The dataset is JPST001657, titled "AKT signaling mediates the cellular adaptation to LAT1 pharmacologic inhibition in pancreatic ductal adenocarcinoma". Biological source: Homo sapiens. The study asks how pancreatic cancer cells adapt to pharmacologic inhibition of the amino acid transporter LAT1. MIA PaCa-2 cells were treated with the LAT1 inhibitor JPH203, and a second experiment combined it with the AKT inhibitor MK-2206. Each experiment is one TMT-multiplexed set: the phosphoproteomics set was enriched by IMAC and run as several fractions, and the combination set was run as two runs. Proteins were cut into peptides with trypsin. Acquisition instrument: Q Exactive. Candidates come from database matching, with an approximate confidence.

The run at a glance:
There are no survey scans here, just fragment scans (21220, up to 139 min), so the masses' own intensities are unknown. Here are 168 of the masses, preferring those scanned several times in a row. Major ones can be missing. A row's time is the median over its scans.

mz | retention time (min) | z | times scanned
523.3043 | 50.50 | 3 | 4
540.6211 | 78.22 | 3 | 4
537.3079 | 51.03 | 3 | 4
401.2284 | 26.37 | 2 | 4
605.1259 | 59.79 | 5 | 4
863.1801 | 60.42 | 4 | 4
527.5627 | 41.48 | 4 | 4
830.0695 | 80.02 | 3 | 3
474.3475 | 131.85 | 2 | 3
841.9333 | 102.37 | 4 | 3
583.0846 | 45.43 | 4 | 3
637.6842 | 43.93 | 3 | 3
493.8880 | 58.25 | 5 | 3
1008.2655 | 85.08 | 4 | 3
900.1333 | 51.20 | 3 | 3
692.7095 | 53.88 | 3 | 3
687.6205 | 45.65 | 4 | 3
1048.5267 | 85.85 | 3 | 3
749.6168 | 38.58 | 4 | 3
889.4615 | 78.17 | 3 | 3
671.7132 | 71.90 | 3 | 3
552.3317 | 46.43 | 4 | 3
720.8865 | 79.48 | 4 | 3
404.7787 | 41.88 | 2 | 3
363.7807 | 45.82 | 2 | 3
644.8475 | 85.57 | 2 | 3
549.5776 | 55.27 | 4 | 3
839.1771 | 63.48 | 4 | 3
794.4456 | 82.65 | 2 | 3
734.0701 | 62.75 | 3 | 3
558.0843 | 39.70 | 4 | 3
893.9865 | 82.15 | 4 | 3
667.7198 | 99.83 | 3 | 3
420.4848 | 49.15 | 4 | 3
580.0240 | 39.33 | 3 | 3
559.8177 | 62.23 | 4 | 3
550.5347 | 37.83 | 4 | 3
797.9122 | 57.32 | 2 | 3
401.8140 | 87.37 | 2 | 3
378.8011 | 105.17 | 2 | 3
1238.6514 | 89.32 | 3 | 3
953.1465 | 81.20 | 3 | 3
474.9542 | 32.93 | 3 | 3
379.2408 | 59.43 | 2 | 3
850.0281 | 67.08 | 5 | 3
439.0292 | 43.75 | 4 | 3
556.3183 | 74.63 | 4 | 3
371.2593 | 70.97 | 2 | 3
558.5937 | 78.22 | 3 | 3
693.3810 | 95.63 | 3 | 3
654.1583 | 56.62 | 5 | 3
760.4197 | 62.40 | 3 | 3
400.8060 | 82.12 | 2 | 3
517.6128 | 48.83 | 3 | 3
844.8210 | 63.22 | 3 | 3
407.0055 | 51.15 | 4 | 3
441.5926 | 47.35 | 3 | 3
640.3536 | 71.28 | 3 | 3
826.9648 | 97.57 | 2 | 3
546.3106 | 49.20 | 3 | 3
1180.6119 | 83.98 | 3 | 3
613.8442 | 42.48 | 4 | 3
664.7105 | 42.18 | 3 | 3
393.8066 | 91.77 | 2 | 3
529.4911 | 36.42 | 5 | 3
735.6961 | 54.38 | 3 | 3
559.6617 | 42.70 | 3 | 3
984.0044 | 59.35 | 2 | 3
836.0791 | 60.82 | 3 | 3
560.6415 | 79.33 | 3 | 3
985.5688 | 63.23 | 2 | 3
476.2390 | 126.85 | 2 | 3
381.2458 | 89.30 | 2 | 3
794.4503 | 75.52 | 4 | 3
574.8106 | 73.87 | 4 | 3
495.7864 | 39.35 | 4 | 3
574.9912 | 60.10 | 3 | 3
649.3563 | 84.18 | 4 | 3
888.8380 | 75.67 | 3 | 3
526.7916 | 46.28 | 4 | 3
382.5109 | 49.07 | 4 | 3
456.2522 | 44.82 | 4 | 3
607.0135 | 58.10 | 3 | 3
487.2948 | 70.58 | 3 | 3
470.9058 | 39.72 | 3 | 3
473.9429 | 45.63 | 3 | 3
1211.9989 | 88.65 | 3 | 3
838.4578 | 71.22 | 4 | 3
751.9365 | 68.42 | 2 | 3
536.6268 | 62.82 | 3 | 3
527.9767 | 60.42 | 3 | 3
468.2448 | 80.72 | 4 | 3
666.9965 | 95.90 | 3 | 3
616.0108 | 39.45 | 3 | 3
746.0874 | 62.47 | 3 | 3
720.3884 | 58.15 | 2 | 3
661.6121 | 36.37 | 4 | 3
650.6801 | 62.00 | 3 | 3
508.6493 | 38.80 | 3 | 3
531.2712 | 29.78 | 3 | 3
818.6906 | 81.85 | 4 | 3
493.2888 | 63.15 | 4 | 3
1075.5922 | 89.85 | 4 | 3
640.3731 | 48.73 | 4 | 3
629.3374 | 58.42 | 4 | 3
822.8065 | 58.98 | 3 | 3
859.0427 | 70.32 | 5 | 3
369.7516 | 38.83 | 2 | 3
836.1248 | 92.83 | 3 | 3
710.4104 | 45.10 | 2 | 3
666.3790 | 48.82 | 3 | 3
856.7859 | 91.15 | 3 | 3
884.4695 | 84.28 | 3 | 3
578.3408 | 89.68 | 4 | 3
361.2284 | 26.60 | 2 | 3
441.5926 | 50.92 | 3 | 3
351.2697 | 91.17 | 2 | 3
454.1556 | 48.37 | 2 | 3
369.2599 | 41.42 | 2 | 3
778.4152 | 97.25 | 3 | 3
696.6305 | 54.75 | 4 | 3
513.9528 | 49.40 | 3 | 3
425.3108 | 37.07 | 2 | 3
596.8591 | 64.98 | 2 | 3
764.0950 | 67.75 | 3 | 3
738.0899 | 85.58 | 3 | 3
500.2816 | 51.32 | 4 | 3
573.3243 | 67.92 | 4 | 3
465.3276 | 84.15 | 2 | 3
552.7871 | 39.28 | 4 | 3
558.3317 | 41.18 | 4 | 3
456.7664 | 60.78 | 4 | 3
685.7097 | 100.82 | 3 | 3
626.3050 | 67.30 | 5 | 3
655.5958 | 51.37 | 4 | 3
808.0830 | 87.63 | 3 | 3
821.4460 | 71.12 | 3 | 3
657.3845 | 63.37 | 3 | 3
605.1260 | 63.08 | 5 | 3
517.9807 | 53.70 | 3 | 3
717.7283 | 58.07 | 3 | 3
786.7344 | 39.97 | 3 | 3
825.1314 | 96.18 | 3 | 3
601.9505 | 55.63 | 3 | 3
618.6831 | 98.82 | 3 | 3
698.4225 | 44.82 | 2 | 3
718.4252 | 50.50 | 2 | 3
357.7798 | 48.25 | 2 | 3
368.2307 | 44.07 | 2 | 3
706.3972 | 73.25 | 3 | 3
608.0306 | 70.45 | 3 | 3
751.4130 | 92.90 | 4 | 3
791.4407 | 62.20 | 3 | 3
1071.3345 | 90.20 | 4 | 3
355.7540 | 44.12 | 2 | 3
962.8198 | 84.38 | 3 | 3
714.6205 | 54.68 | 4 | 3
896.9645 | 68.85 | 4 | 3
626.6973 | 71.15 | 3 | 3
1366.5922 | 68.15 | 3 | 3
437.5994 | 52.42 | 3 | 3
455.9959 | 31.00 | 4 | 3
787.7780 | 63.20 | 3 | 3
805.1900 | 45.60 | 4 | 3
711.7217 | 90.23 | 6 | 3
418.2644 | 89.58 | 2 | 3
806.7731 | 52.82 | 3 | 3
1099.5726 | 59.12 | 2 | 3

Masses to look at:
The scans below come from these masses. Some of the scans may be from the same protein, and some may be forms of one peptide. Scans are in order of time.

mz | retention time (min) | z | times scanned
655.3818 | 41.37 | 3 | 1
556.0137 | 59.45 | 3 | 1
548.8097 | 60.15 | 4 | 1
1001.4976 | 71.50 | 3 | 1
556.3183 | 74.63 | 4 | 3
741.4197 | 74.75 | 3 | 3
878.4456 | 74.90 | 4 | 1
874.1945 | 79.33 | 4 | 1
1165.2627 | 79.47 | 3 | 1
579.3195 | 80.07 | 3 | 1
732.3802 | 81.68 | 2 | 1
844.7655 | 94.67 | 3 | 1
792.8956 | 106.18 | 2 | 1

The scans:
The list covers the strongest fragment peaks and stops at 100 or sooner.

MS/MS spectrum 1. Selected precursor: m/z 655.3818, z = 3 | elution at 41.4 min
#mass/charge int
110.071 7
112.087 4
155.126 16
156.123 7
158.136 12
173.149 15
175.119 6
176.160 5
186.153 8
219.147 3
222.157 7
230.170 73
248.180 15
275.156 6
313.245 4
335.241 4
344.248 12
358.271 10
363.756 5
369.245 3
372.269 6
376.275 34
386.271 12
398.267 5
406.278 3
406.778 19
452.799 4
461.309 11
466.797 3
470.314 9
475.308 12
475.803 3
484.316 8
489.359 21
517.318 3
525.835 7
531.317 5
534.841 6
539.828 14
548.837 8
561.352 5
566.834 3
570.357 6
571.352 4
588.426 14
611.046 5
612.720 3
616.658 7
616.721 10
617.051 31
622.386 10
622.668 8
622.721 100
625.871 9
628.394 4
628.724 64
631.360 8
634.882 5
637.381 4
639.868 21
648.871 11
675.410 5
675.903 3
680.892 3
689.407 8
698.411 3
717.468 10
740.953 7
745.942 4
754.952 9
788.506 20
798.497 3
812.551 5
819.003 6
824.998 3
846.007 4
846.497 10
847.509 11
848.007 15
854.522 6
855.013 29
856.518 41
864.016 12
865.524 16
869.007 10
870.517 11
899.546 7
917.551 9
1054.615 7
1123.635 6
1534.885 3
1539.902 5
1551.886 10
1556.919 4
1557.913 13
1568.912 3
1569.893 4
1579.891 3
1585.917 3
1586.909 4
Sequence: [+229.1629]-RK[+229.1629]S[+79.9663]HEAEVLK[+229.1629]
ID confidence: near certain, 99%
Source protein: Stathmin (STMN1, P16949)
Peak identities:
m/z 110.071: immonium H
m/z 112.087: immonium R-NH3
m/z 230.170: intact tag
m/z 358.271: a(1)
m/z 363.756: b(2)-NH3^2
m/z 372.269: b(2)^2
m/z 376.275: y(1)
m/z 386.271: b(1)
m/z 406.778: b(3)-H3PO4^2
m/z 475.308: b(4)-H3PO4^2
m/z 489.359: y(2)
m/z 539.828: b(5)-H3PO4^2
m/z 588.426: y(3)
m/z 622.721: p-H3PO4^3
m/z 639.868: b(7)-H3PO4^2
m/z 689.407: b(8)-H3PO4^2
m/z 717.468: y(4)
m/z 740.953: y(9)-H3PO4^2
m/z 745.942: b(9)-H3PO4^2
m/z 788.506: y(5)
m/z 812.551: b(3)-H3PO4
m/z 899.546: y(6)-H2O
m/z 917.551: y(6)
m/z 1054.615: y(7)
m/z 1123.635: y(8)-H3PO4

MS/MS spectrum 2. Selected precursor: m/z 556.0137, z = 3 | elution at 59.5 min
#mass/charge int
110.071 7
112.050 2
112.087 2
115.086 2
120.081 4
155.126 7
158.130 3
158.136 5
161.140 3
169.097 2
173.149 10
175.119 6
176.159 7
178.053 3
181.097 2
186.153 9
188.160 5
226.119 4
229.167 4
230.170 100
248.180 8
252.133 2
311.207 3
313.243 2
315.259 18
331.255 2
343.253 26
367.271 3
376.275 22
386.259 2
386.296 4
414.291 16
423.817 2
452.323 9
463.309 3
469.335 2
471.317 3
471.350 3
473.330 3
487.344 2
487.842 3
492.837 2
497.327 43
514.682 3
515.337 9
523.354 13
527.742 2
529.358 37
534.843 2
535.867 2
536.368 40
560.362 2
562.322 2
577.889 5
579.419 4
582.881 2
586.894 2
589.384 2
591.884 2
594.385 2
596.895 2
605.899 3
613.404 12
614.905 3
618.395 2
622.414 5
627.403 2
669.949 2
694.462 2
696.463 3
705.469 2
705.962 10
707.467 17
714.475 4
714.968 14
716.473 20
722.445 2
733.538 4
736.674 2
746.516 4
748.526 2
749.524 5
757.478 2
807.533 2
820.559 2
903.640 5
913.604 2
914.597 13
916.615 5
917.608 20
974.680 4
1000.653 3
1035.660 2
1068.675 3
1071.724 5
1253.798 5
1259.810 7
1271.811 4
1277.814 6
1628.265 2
Sequence: [+229.1629]-LAT[+79.9663]PAGLK[+229.1629]K[+229.1629]
ID confidence: near certain, 99%
Source protein: DNA polymerase delta subunit 3 (POLD3, Q15054)
Peak identities:
m/z 226.119: internal PAG
m/z 230.170: intact tag
m/z 315.259: a(1)
m/z 343.253: b(1)
m/z 367.271: y(2)^2
m/z 376.275: y(1)
m/z 386.296: a(2)
m/z 414.291: b(2)
m/z 423.817: y(3)^2
m/z 452.323: y(4)^2
m/z 487.842: y(5)^2
m/z 497.327: b(3)-H3PO4
m/z 523.354: p-H3PO4^3
m/z 536.368: y(6)^2
m/z 577.889: y(7)-H3PO4^2
m/z 594.385: b(4)-H3PO4
m/z 596.895: b(8)-H3PO4^2
m/z 613.404: y(8)-H3PO4^2
m/z 696.463: internal PAGLK[+229.1629]
m/z 722.445: b(6)-H3PO4
m/z 733.538: y(2)
m/z 903.640: y(4)
m/z 974.680: y(5)
m/z 1071.724: y(6)

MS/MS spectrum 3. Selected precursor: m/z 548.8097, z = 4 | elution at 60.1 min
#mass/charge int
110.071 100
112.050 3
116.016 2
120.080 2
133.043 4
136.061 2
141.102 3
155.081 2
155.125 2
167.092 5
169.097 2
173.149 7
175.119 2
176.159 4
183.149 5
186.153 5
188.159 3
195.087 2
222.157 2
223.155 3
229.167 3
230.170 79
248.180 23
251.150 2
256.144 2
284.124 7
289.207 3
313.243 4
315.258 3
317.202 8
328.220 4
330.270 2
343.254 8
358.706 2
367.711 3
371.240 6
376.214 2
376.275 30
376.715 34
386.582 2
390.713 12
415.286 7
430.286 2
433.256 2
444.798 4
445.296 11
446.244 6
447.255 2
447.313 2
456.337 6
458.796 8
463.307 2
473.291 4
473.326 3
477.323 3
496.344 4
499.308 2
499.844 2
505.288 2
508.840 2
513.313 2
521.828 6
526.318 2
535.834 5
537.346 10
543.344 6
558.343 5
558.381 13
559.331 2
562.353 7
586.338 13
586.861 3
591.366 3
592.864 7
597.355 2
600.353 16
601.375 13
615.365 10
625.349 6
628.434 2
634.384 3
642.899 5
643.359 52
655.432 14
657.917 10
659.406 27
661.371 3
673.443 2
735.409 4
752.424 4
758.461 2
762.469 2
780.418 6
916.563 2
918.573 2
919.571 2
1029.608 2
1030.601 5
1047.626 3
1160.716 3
Sequence: [+229.1629]-SLS[+79.9663]SGHLQGK[+229.1629]PWK[+229.1629]
ID confidence: toss-up, 60%
Alternatives: [+229.1629]-SLSS[+79.9663]GHLQGK[+229.1629]PWK[+229.1629], toss-up, 40%
Source protein: Centrosomal protein of 41 kDa (CEP41, Q9BYV8)
Peak identities under the best match:
m/z 110.071: immonium H
m/z 167.092: internal GH-CO
m/z 195.087: internal GH
m/z 223.155: internal HL-CO
m/z 230.170: intact tag
m/z 251.150: internal HL
m/z 289.207: a(1)
m/z 317.202: b(1)
m/z 376.275: y(1)
m/z 390.713: b(6)-H3PO4^2
m/z 415.286: internal GK[+229.1629]
m/z 430.286: b(2)
m/z 447.255: b(7)-H3PO4^2
m/z 499.308: b(3)-H3PO4
m/z 508.840: y(4)^2
m/z 537.346: y(5)^2
m/z 543.344: internal QGK[+229.1629]
m/z 562.353: y(2)
m/z 586.338: b(4)-H3PO4
m/z 592.864: y(6)-NH3^2
m/z 601.375: y(6)^2
m/z 643.359: b(5)-H3PO4
m/z 657.917: y(7)^2
m/z 659.406: y(3)
m/z 780.418: b(6)-H3PO4

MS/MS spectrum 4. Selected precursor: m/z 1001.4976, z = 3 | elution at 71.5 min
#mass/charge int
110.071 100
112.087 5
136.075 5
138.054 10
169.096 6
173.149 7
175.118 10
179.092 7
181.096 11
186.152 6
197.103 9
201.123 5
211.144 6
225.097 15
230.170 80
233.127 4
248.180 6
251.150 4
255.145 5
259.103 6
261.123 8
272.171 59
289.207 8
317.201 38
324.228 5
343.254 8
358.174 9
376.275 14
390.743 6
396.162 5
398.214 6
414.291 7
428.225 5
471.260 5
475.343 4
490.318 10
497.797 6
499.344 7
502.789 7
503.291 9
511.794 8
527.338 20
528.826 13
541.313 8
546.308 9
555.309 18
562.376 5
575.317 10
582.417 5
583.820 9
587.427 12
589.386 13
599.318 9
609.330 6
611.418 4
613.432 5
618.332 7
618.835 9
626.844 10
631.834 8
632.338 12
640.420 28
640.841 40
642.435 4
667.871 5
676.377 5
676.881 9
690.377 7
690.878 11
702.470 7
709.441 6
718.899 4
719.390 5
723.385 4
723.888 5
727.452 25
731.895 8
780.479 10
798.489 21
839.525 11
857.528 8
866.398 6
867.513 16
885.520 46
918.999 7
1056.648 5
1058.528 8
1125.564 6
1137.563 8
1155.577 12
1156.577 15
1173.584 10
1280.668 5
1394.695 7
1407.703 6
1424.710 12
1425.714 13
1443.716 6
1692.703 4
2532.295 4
Sequence: [+229.1629]-SPLLSASHSGNVTPTAPPYLQESS[+79.9663]PR
ID confidence: likely, 75%
Alternatives: [+229.1629]-SPLLSASHSGNVT[+79.9663]PTAPPYLQESSPR, long shot, 10%; [+229.1629]-SPLLSASHSGNVTPTAPPYLQES[+79.9663]SPR, long shot, 10%
Source protein: Type 2 phosphatidylinositol 4,5-bisphosphate 4-phosphatase (PIP4P2, Q8N4L2)
Peak identities under the best match:
m/z 110.071: immonium H
m/z 112.087: immonium R-NH3
m/z 136.075: immonium Y
m/z 169.096: internal AP
m/z 175.118: y(1)
m/z 197.103: internal SH-CO
m/z 201.123: internal LS
m/z 211.144: internal PL
m/z 225.097: internal SH
m/z 230.170: intact tag
m/z 233.127: internal PY-CO
m/z 255.145: y(2)-NH3
m/z 259.103: internal SGN
m/z 261.123: internal PY
m/z 272.171: y(2)
m/z 289.207: a(1)
m/z 317.201: b(1)
m/z 324.228: internal PLL
m/z 358.174: internal PPY
m/z 396.162: internal HSGN
m/z 428.225: y(4)-H3PO4
m/z 471.260: internal PPYL
m/z 499.344: a(3)
m/z 502.789: b(8)-H2O^2
m/z 511.794: b(8)^2
m/z 527.338: b(3)
m/z 546.308: b(9)-H2O^2
m/z 555.309: b(9)^2
m/z 583.820: b(10)^2
m/z 599.318: internal PPYLQ
m/z 631.834: b(11)-H2O^2
m/z 632.338: b(11)-H2O^2 M+1
m/z 640.420: b(4)
m/z 640.841: b(11)^2
m/z 690.377: b(12)^2
m/z 690.878: b(12)^2 M+1
m/z 709.441: b(5)-H2O
m/z 727.452: b(5)
m/z 731.895: b(13)-H2O^2
m/z 780.479: b(6)-H2O
m/z 798.489: b(6)
m/z 857.528: a(7)
m/z 867.513: b(7)-H2O
m/z 885.520: b(7)
m/z 1058.528: y(9)-H3PO4
m/z 1155.577: y(10)-H3PO4
m/z 1156.577: y(10)-H3PO4 M+1
m/z 1280.668: b(11)
m/z 1424.710: y(13)-H3PO4
m/z 1425.714: y(13)-H3PO4 M+1

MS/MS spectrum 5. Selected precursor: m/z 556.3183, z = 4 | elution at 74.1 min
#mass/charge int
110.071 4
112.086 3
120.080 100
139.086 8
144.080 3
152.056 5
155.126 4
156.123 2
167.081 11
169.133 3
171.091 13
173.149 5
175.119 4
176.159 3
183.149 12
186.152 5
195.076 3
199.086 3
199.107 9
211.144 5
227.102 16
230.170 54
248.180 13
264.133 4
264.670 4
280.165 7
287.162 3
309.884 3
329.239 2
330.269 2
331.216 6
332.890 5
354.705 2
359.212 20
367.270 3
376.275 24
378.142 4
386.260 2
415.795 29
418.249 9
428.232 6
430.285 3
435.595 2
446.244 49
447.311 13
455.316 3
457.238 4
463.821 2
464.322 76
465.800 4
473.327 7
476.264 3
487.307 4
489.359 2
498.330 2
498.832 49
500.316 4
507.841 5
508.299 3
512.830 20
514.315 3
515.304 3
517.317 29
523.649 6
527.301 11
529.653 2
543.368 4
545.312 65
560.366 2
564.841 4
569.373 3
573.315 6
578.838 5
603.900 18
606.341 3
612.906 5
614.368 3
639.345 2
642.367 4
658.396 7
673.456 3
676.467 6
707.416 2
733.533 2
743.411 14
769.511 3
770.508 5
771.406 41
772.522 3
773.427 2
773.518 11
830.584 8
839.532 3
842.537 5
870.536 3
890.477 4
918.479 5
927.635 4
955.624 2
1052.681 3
Sequence: [+229.1629]-ESVPEFPLS[+79.9663]PPK[+229.1629]K[+229.1629]
ID confidence: near certain, 99%
Source protein: Stathmin (STMN1, P16949)
Peak identities:
m/z 120.080: immonium F
m/z 183.149: internal PL-CO
m/z 199.107: internal PE-CO
m/z 211.144: internal PL
m/z 227.102: internal PE
m/z 230.170: intact tag
m/z 309.884: y(4)^3
m/z 331.216: a(1)
m/z 359.212: b(1)
m/z 367.270: y(2)^2
m/z 376.275: y(1)
m/z 378.142: internal PLS[+79.9663]
m/z 415.795: y(3)^2
m/z 418.249: a(2)
m/z 428.232: b(2)-H2O
m/z 435.595: y(7)^3
m/z 446.244: b(2)
m/z 455.316: internal PK[+229.1629]
m/z 464.322: y(4)^2
m/z 498.832: y(5)-H3PO4^2
m/z 517.317: a(3)
m/z 527.301: b(3)-H2O
m/z 545.312: b(3)
m/z 603.900: y(7)-H3PO4^2
m/z 614.368: a(4)
m/z 642.367: b(4)
m/z 733.533: y(2)
m/z 743.411: a(5)
m/z 771.406: b(5)
m/z 830.584: y(3)
m/z 890.477: a(6)
m/z 918.479: b(6)
m/z 927.635: y(4)

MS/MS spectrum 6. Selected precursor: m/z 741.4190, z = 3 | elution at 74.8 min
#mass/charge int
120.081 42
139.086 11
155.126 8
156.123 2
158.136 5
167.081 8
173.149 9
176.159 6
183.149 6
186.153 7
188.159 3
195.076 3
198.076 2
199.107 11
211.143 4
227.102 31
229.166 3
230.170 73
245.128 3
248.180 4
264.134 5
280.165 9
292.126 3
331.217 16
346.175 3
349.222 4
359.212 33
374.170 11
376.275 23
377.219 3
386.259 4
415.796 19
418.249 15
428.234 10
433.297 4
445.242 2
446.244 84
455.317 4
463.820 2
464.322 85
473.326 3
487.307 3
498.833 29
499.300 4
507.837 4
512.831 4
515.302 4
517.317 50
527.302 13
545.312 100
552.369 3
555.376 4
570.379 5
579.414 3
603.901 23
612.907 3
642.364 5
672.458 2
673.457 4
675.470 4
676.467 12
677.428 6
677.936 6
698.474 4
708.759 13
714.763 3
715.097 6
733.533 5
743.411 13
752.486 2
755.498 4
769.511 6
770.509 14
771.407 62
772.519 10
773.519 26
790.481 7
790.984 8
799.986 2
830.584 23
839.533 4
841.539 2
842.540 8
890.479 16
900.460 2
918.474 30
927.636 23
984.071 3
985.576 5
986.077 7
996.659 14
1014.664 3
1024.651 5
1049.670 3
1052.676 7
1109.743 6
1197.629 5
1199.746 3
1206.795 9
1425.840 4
The same neutral mass as scan 5, at another charge. The peaks in common include that scan's b(5), b(6), y(1), y(2), y(3), y(3)^2, y(4) and y(4)^2.
Sequence: [+229.1629]-ESVPEFPLS[+79.9663]PPK[+229.1629]K[+229.1629]
ID confidence: near certain, 99%
Source protein: Stathmin (STMN1, P16949)
Peak identities:
m/z 120.081: immonium F
m/z 183.149: internal PL-CO
m/z 199.107: internal PE-CO
m/z 211.143: internal PL
m/z 227.102: internal PE
m/z 230.170: intact tag
m/z 245.128: internal FP
m/z 331.217: a(1)
m/z 359.212: b(1)
m/z 374.170: internal PEF
m/z 376.275: y(1)
m/z 415.796: y(3)^2
m/z 418.249: a(2)
m/z 428.234: b(2)-H2O
m/z 446.244: b(2)
m/z 455.317: internal PK[+229.1629]
m/z 464.322: y(4)^2
m/z 498.833: y(5)-H3PO4^2
m/z 517.317: a(3)
m/z 527.302: b(3)-H2O
m/z 545.312: b(3)
m/z 552.369: internal PPK[+229.1629]
m/z 555.376: y(6)-H3PO4^2
m/z 603.901: y(7)-H3PO4^2
m/z 642.364: b(4)
m/z 708.759: p-H3PO4^3
m/z 733.533: y(2)
m/z 743.411: a(5)
m/z 771.407: b(5)
m/z 790.481: y(10)-H3PO4^2
m/z 790.984: y(10)-H3PO4^2 M+1
m/z 830.584: y(3)
m/z 890.479: a(6)
m/z 900.460: b(6)-H2O
m/z 918.474: b(6)
m/z 927.636: y(4)
m/z 996.659: y(5)-H3PO4
m/z 1109.743: y(6)-H3PO4
m/z 1197.629: b(9)-H3PO4
m/z 1206.795: y(7)-H3PO4

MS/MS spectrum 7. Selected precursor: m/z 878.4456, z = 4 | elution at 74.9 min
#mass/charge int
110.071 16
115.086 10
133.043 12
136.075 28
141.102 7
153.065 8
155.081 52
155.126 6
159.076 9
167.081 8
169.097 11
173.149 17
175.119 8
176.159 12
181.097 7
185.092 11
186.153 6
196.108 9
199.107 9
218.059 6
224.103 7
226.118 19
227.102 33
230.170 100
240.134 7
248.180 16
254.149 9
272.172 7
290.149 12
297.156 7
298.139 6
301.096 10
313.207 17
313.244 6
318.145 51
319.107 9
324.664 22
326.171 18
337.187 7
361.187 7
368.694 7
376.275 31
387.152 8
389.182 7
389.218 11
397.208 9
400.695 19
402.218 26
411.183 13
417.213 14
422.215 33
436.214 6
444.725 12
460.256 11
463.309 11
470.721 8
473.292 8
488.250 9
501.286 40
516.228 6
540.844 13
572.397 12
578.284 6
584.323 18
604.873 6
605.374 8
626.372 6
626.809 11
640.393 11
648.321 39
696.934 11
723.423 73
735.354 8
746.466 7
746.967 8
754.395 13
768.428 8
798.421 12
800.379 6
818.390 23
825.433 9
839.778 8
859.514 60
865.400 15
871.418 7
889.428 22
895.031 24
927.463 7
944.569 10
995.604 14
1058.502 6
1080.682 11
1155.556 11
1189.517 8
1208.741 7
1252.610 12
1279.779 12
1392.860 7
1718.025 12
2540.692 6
Sequence: [+229.1629]-GDVM[+15.9949]STAC[+57.0215]GT[+79.9663]PGYVAPEVLAQK[+229.1629]PYSK[+229.1629] selected as M+1
ID confidence: toss-up, 50%
Alternatives: [+229.1629]-GDVM[+15.9949]ST[+79.9663]AC[+57.0215]GTPGYVAPEVLAQK[+229.1629]PYSK[+229.1629] selected as M+1, toss-up, 40%; [+229.1629]-GDVM[+15.9949]STAC[+57.0215]GTPGY[+79.9663]VAPEVLAQK[+229.1629]PYSK[+229.1629] selected as M+1, long shot, 5%
Source protein: Calcium/calmodulin-dependent protein kinase type 1D (CAMK1D, Q8IU85)
Peak identities under the best match:
m/z 133.043: immonium C(cam)
m/z 136.075: immonium Y
m/z 230.170: intact tag
m/z 298.139: internal APE
m/z 318.145: internal PGY
m/z 326.171: internal PEV
m/z 376.275: y(1)
m/z 397.208: internal VAPE
m/z 402.218: b(2)
m/z 417.213: internal PGYV
m/z 463.309: y(2)
m/z 473.292: a(3)
m/z 488.250: internal PGYVA
m/z 501.286: b(3)
m/z 540.844: y(5)^2
m/z 584.323: b(4)-CH4SO
m/z 604.873: y(6)^2
m/z 605.374: y(6)^2 M+1
m/z 626.372: y(3)
m/z 640.393: y(7)^2
m/z 648.321: b(4)
m/z 696.934: y(8)^2
m/z 723.423: y(4)
m/z 735.354: b(5)
m/z 746.466: y(9)^2
m/z 746.967: y(9)^2 M+1
m/z 818.390: b(6)-H2O
m/z 859.514: y(11)^2
m/z 889.428: b(7)-H2O
m/z 895.031: y(12)^2
m/z 944.569: y(13)^2
m/z 1080.682: y(5)
m/z 1208.741: y(6)
m/z 1279.779: y(7)
m/z 1392.860: y(8)
m/z 1718.025: y(11)

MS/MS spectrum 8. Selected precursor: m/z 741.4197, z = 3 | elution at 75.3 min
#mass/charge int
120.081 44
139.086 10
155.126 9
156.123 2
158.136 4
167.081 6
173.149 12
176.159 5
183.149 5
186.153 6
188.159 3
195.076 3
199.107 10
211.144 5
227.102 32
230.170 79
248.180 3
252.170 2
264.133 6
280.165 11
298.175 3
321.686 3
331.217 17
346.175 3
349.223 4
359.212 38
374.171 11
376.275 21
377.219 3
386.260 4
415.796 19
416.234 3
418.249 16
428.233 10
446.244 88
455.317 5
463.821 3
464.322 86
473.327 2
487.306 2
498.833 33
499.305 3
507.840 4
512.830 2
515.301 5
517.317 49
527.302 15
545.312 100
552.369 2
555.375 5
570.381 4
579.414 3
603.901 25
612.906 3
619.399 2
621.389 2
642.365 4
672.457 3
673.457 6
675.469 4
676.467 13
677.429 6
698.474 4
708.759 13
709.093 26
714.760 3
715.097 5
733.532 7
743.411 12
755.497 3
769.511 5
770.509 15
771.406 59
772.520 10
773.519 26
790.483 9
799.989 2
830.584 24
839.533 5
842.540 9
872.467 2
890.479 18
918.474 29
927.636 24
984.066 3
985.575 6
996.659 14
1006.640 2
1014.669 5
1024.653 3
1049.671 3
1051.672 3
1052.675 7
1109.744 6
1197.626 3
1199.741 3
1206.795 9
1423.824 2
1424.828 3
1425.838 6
Same precursor as scan 6. Shared peaks include scan 6's b(5), b(6), y(1), y(2), y(3), y(3)^2, y(4) and y(4)^2.
Sequence: [+229.1629]-ESVPEFPLS[+79.9663]PPK[+229.1629]K[+229.1629]
ID confidence: near certain, 99%
Source protein: Stathmin (STMN1, P16949)
Peak identities:
m/z 120.081: immonium F
m/z 183.149: internal PL-CO
m/z 199.107: internal PE-CO
m/z 211.144: internal PL
m/z 227.102: internal PE
m/z 230.170: intact tag
m/z 331.217: a(1)
m/z 359.212: b(1)
m/z 374.171: internal PEF
m/z 376.275: y(1)
m/z 415.796: y(3)^2
m/z 418.249: a(2)
m/z 428.233: b(2)-H2O
m/z 446.244: b(2)
m/z 455.317: internal PK[+229.1629]
m/z 464.322: y(4)^2
m/z 498.833: y(5)-H3PO4^2
m/z 517.317: a(3)
m/z 527.302: b(3)-H2O
m/z 545.312: b(3)
m/z 552.369: internal PPK[+229.1629]
m/z 555.375: y(6)-H3PO4^2
m/z 603.901: y(7)-H3PO4^2
m/z 642.365: b(4)
m/z 677.429: y(8)-H3PO4^2
m/z 708.759: p-H3PO4^3
m/z 709.093: p-H3PO4^3 M+1
m/z 733.532: y(2)
m/z 743.411: a(5)
m/z 771.406: b(5)
m/z 790.483: y(10)-H3PO4^2
m/z 830.584: y(3)
m/z 890.479: a(6)
m/z 918.474: b(6)
m/z 927.636: y(4)
m/z 996.659: y(5)-H3PO4
m/z 1109.744: y(6)-H3PO4
m/z 1197.626: b(9)-H3PO4
m/z 1206.795: y(7)-H3PO4

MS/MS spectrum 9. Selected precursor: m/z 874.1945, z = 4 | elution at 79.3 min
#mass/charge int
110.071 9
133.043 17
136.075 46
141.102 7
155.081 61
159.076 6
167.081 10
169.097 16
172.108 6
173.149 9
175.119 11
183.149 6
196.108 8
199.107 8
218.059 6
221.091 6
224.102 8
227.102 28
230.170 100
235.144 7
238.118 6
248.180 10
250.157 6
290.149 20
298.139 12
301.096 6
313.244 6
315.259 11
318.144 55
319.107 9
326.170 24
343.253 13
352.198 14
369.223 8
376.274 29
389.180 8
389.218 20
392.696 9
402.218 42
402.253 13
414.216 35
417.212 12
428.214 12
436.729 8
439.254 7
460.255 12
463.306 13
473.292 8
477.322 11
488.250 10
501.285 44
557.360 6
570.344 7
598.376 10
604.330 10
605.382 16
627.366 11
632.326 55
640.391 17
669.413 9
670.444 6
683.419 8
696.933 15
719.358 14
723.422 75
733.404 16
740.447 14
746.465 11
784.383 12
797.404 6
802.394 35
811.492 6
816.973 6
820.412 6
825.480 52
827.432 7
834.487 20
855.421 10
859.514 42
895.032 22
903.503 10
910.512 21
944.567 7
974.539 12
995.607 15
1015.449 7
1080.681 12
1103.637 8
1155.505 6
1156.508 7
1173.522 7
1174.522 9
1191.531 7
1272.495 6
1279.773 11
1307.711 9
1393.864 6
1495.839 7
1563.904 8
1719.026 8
Sequence: [+229.1629]-GDVMSTAC[+57.0215]GT[+79.9663]PGYVAPEVLAQK[+229.1629]PYSK[+229.1629]
ID confidence: very likely, 85%
Alternatives: [+229.1629]-GDVMST[+79.9663]AC[+57.0215]GTPGYVAPEVLAQK[+229.1629]PYSK[+229.1629], long shot, 10%; [+229.1629]-GDVMSTAC[+57.0215]GTPGY[+79.9663]VAPEVLAQK[+229.1629]PYSK[+229.1629], long shot, 5%
Source protein: Calcium/calmodulin-dependent protein kinase type 1D (CAMK1D, Q8IU85)
Peak identities under the best match:
m/z 133.043: immonium C(cam)
m/z 136.075: immonium Y
m/z 230.170: intact tag
m/z 298.139: internal APE
m/z 318.144: internal PGY
m/z 326.170: internal PEV
m/z 376.274: y(1)
m/z 402.218: b(2)
m/z 417.212: internal PGYV
m/z 439.254: internal PEVL
m/z 463.306: y(2)
m/z 473.292: a(3)
m/z 488.250: internal PGYVA
m/z 501.285: b(3)
m/z 557.360: internal AQK[+229.1629]
m/z 604.330: a(4)
m/z 632.326: b(4)
m/z 640.391: y(7)^2
m/z 670.444: internal LAQK[+229.1629]
m/z 696.933: y(8)^2
m/z 719.358: b(5)
m/z 723.422: y(4)
m/z 746.465: y(9)^2
m/z 802.394: b(6)-H2O
m/z 820.412: b(6)
m/z 859.514: y(11)^2
m/z 895.032: y(12)^2
m/z 944.567: y(13)^2
m/z 1080.681: y(5)
m/z 1191.531: b(10)-H3PO4
m/z 1279.773: y(7)

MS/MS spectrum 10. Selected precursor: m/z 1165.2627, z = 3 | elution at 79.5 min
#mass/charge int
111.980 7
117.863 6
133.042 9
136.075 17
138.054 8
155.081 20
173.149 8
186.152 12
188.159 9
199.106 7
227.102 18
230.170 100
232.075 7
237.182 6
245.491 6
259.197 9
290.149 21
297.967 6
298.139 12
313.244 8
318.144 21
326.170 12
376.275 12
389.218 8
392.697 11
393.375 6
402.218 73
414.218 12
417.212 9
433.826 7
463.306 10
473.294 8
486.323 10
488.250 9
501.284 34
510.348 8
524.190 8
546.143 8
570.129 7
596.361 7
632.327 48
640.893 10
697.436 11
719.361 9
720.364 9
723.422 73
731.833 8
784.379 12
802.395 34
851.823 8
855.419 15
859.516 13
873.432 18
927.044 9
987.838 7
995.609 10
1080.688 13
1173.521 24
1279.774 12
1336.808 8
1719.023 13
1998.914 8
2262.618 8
Sequence: [+229.1629]-GDVMSTAC[+57.0215]GT[+79.9663]PGYVAPEVLAQK[+229.1629]PYSK[+229.1629]
ID confidence: toss-up, 45%
Alternatives: [+229.1629]-GDVMST[+79.9663]AC[+57.0215]GTPGYVAPEVLAQK[+229.1629]PYSK[+229.1629], toss-up, 40%
Source protein: Calcium/calmodulin-dependent protein kinase type 1D (CAMK1D, Q8IU85)
Peak identities under the best match:
m/z 133.042: immonium C(cam)
m/z 136.075: immonium Y
m/z 155.081: internal PG
m/z 199.106: internal PE-CO
m/z 227.102: internal PE
m/z 230.170: intact tag
m/z 232.075: internal AC[+57.0215]
m/z 259.197: a(1)
m/z 298.139: internal APE
m/z 318.144: internal PGY
m/z 326.170: internal PEV
m/z 376.275: y(1)
m/z 402.218: b(2)
m/z 417.212: internal PGYV
m/z 463.306: y(2)
m/z 473.294: a(3)
m/z 486.323: internal QK[+229.1629]
m/z 488.250: internal PGYVA
m/z 501.284: b(3)
m/z 596.361: y(6)-NH3^2
m/z 632.327: b(4)
m/z 719.361: b(5)
m/z 723.422: y(4)
m/z 802.395: b(6)-H2O
m/z 859.516: y(11)^2
m/z 873.432: b(7)-H2O
m/z 1080.688: y(5)
m/z 1279.774: y(7)

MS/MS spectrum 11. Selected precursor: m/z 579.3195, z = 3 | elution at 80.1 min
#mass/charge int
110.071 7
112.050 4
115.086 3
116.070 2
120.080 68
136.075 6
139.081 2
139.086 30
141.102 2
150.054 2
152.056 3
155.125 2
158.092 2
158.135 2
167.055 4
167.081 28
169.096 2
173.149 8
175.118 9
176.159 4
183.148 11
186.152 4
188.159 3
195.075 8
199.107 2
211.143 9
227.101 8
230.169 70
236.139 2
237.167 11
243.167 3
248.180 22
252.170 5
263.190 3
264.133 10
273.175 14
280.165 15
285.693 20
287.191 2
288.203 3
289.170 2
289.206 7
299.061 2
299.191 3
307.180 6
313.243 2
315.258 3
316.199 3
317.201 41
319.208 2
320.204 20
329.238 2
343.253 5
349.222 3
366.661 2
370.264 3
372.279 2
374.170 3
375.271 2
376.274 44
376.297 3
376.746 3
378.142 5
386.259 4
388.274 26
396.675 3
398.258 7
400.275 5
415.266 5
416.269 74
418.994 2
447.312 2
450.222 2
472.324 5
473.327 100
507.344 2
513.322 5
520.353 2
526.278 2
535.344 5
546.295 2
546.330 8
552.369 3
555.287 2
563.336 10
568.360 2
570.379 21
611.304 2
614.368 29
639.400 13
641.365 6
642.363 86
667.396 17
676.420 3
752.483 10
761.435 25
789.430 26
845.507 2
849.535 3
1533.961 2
Sequence: [+229.1629]-SVPEFPLS[+79.9663]PPK[+229.1629]
ID confidence: near certain, 99%
Source protein: Stathmin (STMN1, P16949)
Peak identities:
m/z 120.080: immonium F
m/z 183.148: internal PL-CO
m/z 199.107: internal PE-CO
m/z 211.143: internal PL
m/z 227.101: internal PE
m/z 230.169: intact tag
m/z 237.167: y(2)^2
m/z 285.693: y(3)^2
m/z 289.206: a(1)
m/z 317.201: b(1)
m/z 320.204: y(4)-H3PO4^2
m/z 374.170: internal PEF
m/z 376.274: y(1)
m/z 376.746: y(5)-H3PO4^2
m/z 378.142: internal PLS[+79.9663]
m/z 388.274: a(2)
m/z 398.258: b(2)-H2O
m/z 416.269: b(2)
m/z 473.327: y(2)
m/z 513.322: b(3)
m/z 552.369: y(3)-H2O
m/z 570.379: y(3)
m/z 614.368: a(4)
m/z 639.400: y(4)-H3PO4
m/z 642.363: b(4)
m/z 752.483: y(5)-H3PO4
m/z 761.435: a(5)
m/z 789.430: b(5)
m/z 849.535: y(6)-H3PO4

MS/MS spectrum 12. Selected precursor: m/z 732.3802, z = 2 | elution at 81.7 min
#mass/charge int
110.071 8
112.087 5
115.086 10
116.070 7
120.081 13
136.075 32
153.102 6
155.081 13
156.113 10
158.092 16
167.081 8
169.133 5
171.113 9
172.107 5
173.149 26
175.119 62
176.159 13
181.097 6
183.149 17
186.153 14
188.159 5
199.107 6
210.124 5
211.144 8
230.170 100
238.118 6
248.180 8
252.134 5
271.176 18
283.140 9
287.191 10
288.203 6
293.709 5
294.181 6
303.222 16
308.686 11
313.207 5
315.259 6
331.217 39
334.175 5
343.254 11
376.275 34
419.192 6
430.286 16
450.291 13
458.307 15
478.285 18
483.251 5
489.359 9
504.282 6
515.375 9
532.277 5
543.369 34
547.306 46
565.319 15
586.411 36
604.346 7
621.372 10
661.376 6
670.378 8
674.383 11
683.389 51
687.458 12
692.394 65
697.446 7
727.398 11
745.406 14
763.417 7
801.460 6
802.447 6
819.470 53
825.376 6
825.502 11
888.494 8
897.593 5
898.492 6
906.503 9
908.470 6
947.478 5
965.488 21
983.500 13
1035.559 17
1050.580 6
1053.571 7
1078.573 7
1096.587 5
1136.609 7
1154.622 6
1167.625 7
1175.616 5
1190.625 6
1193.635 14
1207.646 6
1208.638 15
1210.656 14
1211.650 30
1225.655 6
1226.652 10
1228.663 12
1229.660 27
Sequence: [+229.1629]-TFS[+79.9663]PTYGLLR
ID confidence: near certain, 98%
Source protein: Synemin (SYNM, O15061)
Peak identities:
m/z 112.087: immonium R-NH3
m/z 120.081: immonium F
m/z 136.075: immonium Y
m/z 158.092: y(1)-NH3
m/z 175.119: y(1)
m/z 230.170: intact tag
m/z 271.176: y(2)-NH3
m/z 288.203: y(2)
m/z 303.222: a(1)
m/z 331.217: b(1)
m/z 334.175: internal YGL
m/z 419.192: internal PTYG
m/z 450.291: a(2)
m/z 458.307: y(4)
m/z 478.285: b(2)
m/z 532.277: internal PTYGL
m/z 547.306: b(3)-H3PO4
m/z 604.346: y(5)-NH3
m/z 621.372: y(5)
m/z 683.389: p-H3PO4^2
m/z 745.406: b(5)-H3PO4
m/z 801.460: y(7)-H2O
m/z 802.447: y(7)-NH3
m/z 819.470: y(7)
m/z 825.376: b(5)-H2O
m/z 888.494: y(8)-H3PO4
m/z 908.470: b(6)-H3PO4
m/z 965.488: b(7)-H3PO4
m/z 1035.559: y(9)-H3PO4
m/z 1078.573: b(8)-H3PO4

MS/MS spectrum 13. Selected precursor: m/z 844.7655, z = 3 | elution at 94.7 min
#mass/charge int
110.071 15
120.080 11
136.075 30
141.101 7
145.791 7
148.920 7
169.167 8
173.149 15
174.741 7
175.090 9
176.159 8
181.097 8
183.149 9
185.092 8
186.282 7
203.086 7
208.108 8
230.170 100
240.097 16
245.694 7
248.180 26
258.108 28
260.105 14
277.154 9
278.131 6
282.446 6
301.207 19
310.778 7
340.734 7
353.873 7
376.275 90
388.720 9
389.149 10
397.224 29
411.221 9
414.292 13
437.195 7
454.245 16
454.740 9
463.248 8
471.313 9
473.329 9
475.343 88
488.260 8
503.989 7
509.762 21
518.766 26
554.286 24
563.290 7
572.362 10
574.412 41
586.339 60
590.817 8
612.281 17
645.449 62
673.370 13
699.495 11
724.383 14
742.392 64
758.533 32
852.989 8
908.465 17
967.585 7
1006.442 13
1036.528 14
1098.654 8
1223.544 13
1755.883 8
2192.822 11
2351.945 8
Sequence: [+229.1629]-ALGDSS[+79.9663]PSQAMQEYIAVVK[+229.1629]
ID confidence: near certain, 98%
Source protein: Acyl-CoA-binding domain-containing protein 6 (ACBD6, Q9BR61)
Peak identities:
m/z 136.075: immonium Y
m/z 175.090: internal AM-CO
m/z 185.092: internal PS
m/z 203.086: internal AM
m/z 230.170: intact tag
m/z 240.097: internal QE-H2O
m/z 258.108: internal QE
m/z 260.105: internal MQ
m/z 277.154: internal YI
m/z 301.207: b(1)
m/z 376.275: y(1)
m/z 389.149: internal MQE
m/z 414.292: b(2)
m/z 471.313: b(3)
m/z 475.343: y(2)
m/z 574.412: y(3)
m/z 586.339: b(4)
m/z 645.449: y(4)
m/z 673.370: b(5)
m/z 742.392: b(6)-H3PO4
m/z 758.533: y(5)
m/z 1006.442: b(8)-H2O
m/z 1223.544: b(10)

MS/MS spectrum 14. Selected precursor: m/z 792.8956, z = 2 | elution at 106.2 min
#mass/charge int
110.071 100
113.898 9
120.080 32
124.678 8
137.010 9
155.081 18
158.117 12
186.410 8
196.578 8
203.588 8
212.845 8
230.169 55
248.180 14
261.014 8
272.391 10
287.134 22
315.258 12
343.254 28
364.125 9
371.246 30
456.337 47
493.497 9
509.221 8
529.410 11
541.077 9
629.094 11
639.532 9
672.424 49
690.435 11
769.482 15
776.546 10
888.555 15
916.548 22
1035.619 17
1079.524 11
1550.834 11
Sequence: [+229.1629]-LS[+79.9663]C[+57.0215]C[+57.0215]ALSLPRV
ID confidence: long shot, 35%
Alternatives: [+229.1629]-LSC[+57.0215]C[+57.0215]ALS[+79.9663]LPRV, long shot, 10%
Source protein: Isoform 3 of Acyl-CoA-binding domain-containing protein 4 (ACBD4, Q8NC06-3), if the peptide is right
Peak identities under the best match:
m/z 230.169: intact tag
m/z 315.258: a(1)
m/z 343.254: b(1)
m/z 371.246: y(3)

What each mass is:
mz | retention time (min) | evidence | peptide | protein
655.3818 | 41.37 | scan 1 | [+229.1629]-RK[+229.1629]S[+79.9663]HEAEVLK[+229.1629] | STMN1
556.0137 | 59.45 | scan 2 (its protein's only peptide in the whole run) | [+229.1629]-LAT[+79.9663]PAGLK[+229.1629]K[+229.1629] | POLD3 (rests on one peptide)
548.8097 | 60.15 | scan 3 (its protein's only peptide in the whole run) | [+229.1629]-SLS[+79.9663]SGHLQGK[+229.1629]PWK[+229.1629] (site uncertain) | CEP41 (rests on one peptide)
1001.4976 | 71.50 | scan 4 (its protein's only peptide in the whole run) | [+229.1629]-SPLLSASHSGNVTPTAPPYLQESS[+79.9663]PR (site uncertain) | PIP4P2 (rests on one peptide)
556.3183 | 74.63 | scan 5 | [+229.1629]-ESVPEFPLS[+79.9663]PPK[+229.1629]K[+229.1629] | STMN1
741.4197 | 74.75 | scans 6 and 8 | [+229.1629]-ESVPEFPLS[+79.9663]PPK[+229.1629]K[+229.1629] | STMN1
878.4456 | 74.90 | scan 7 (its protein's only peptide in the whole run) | [+229.1629]-GDVM[+15.9949]STAC[+57.0215]GT[+79.9663]PGYVAPEVLAQK[+229.1629]PYSK[+229.1629] selected as M+1 (site uncertain) | CAMK1D (rests on one peptide)
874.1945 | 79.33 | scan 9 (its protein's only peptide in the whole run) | [+229.1629]-GDVMSTAC[+57.0215]GT[+79.9663]PGYVAPEVLAQK[+229.1629]PYSK[+229.1629] (site uncertain) | CAMK1D (rests on one peptide)
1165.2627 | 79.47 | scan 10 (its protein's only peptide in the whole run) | [+229.1629]-GDVMSTAC[+57.0215]GT[+79.9663]PGYVAPEVLAQK[+229.1629]PYSK[+229.1629] (site uncertain) | CAMK1D (rests on one peptide)
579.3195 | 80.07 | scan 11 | [+229.1629]-SVPEFPLS[+79.9663]PPK[+229.1629] | STMN1
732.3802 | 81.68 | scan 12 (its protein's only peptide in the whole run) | [+229.1629]-TFS[+79.9663]PTYGLLR | SYNM (rests on one peptide)
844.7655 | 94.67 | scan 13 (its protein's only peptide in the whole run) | [+229.1629]-ALGDSS[+79.9663]PSQAMQEYIAVVK[+229.1629] | ACBD6 (rests on one peptide)
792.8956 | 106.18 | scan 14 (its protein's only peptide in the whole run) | [+229.1629]-LS[+79.9663]C[+57.0215]C[+57.0215]ALSLPRV (only a guess) | ACBD4, if the peptide is right (rests on one peptide)

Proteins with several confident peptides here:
- Scans 1, 5, 6, 8 and 11: 3 peptides of Stathmin (STMN1, P16949). These scans cover residues 30-42 and 61-70 of its 149 residues.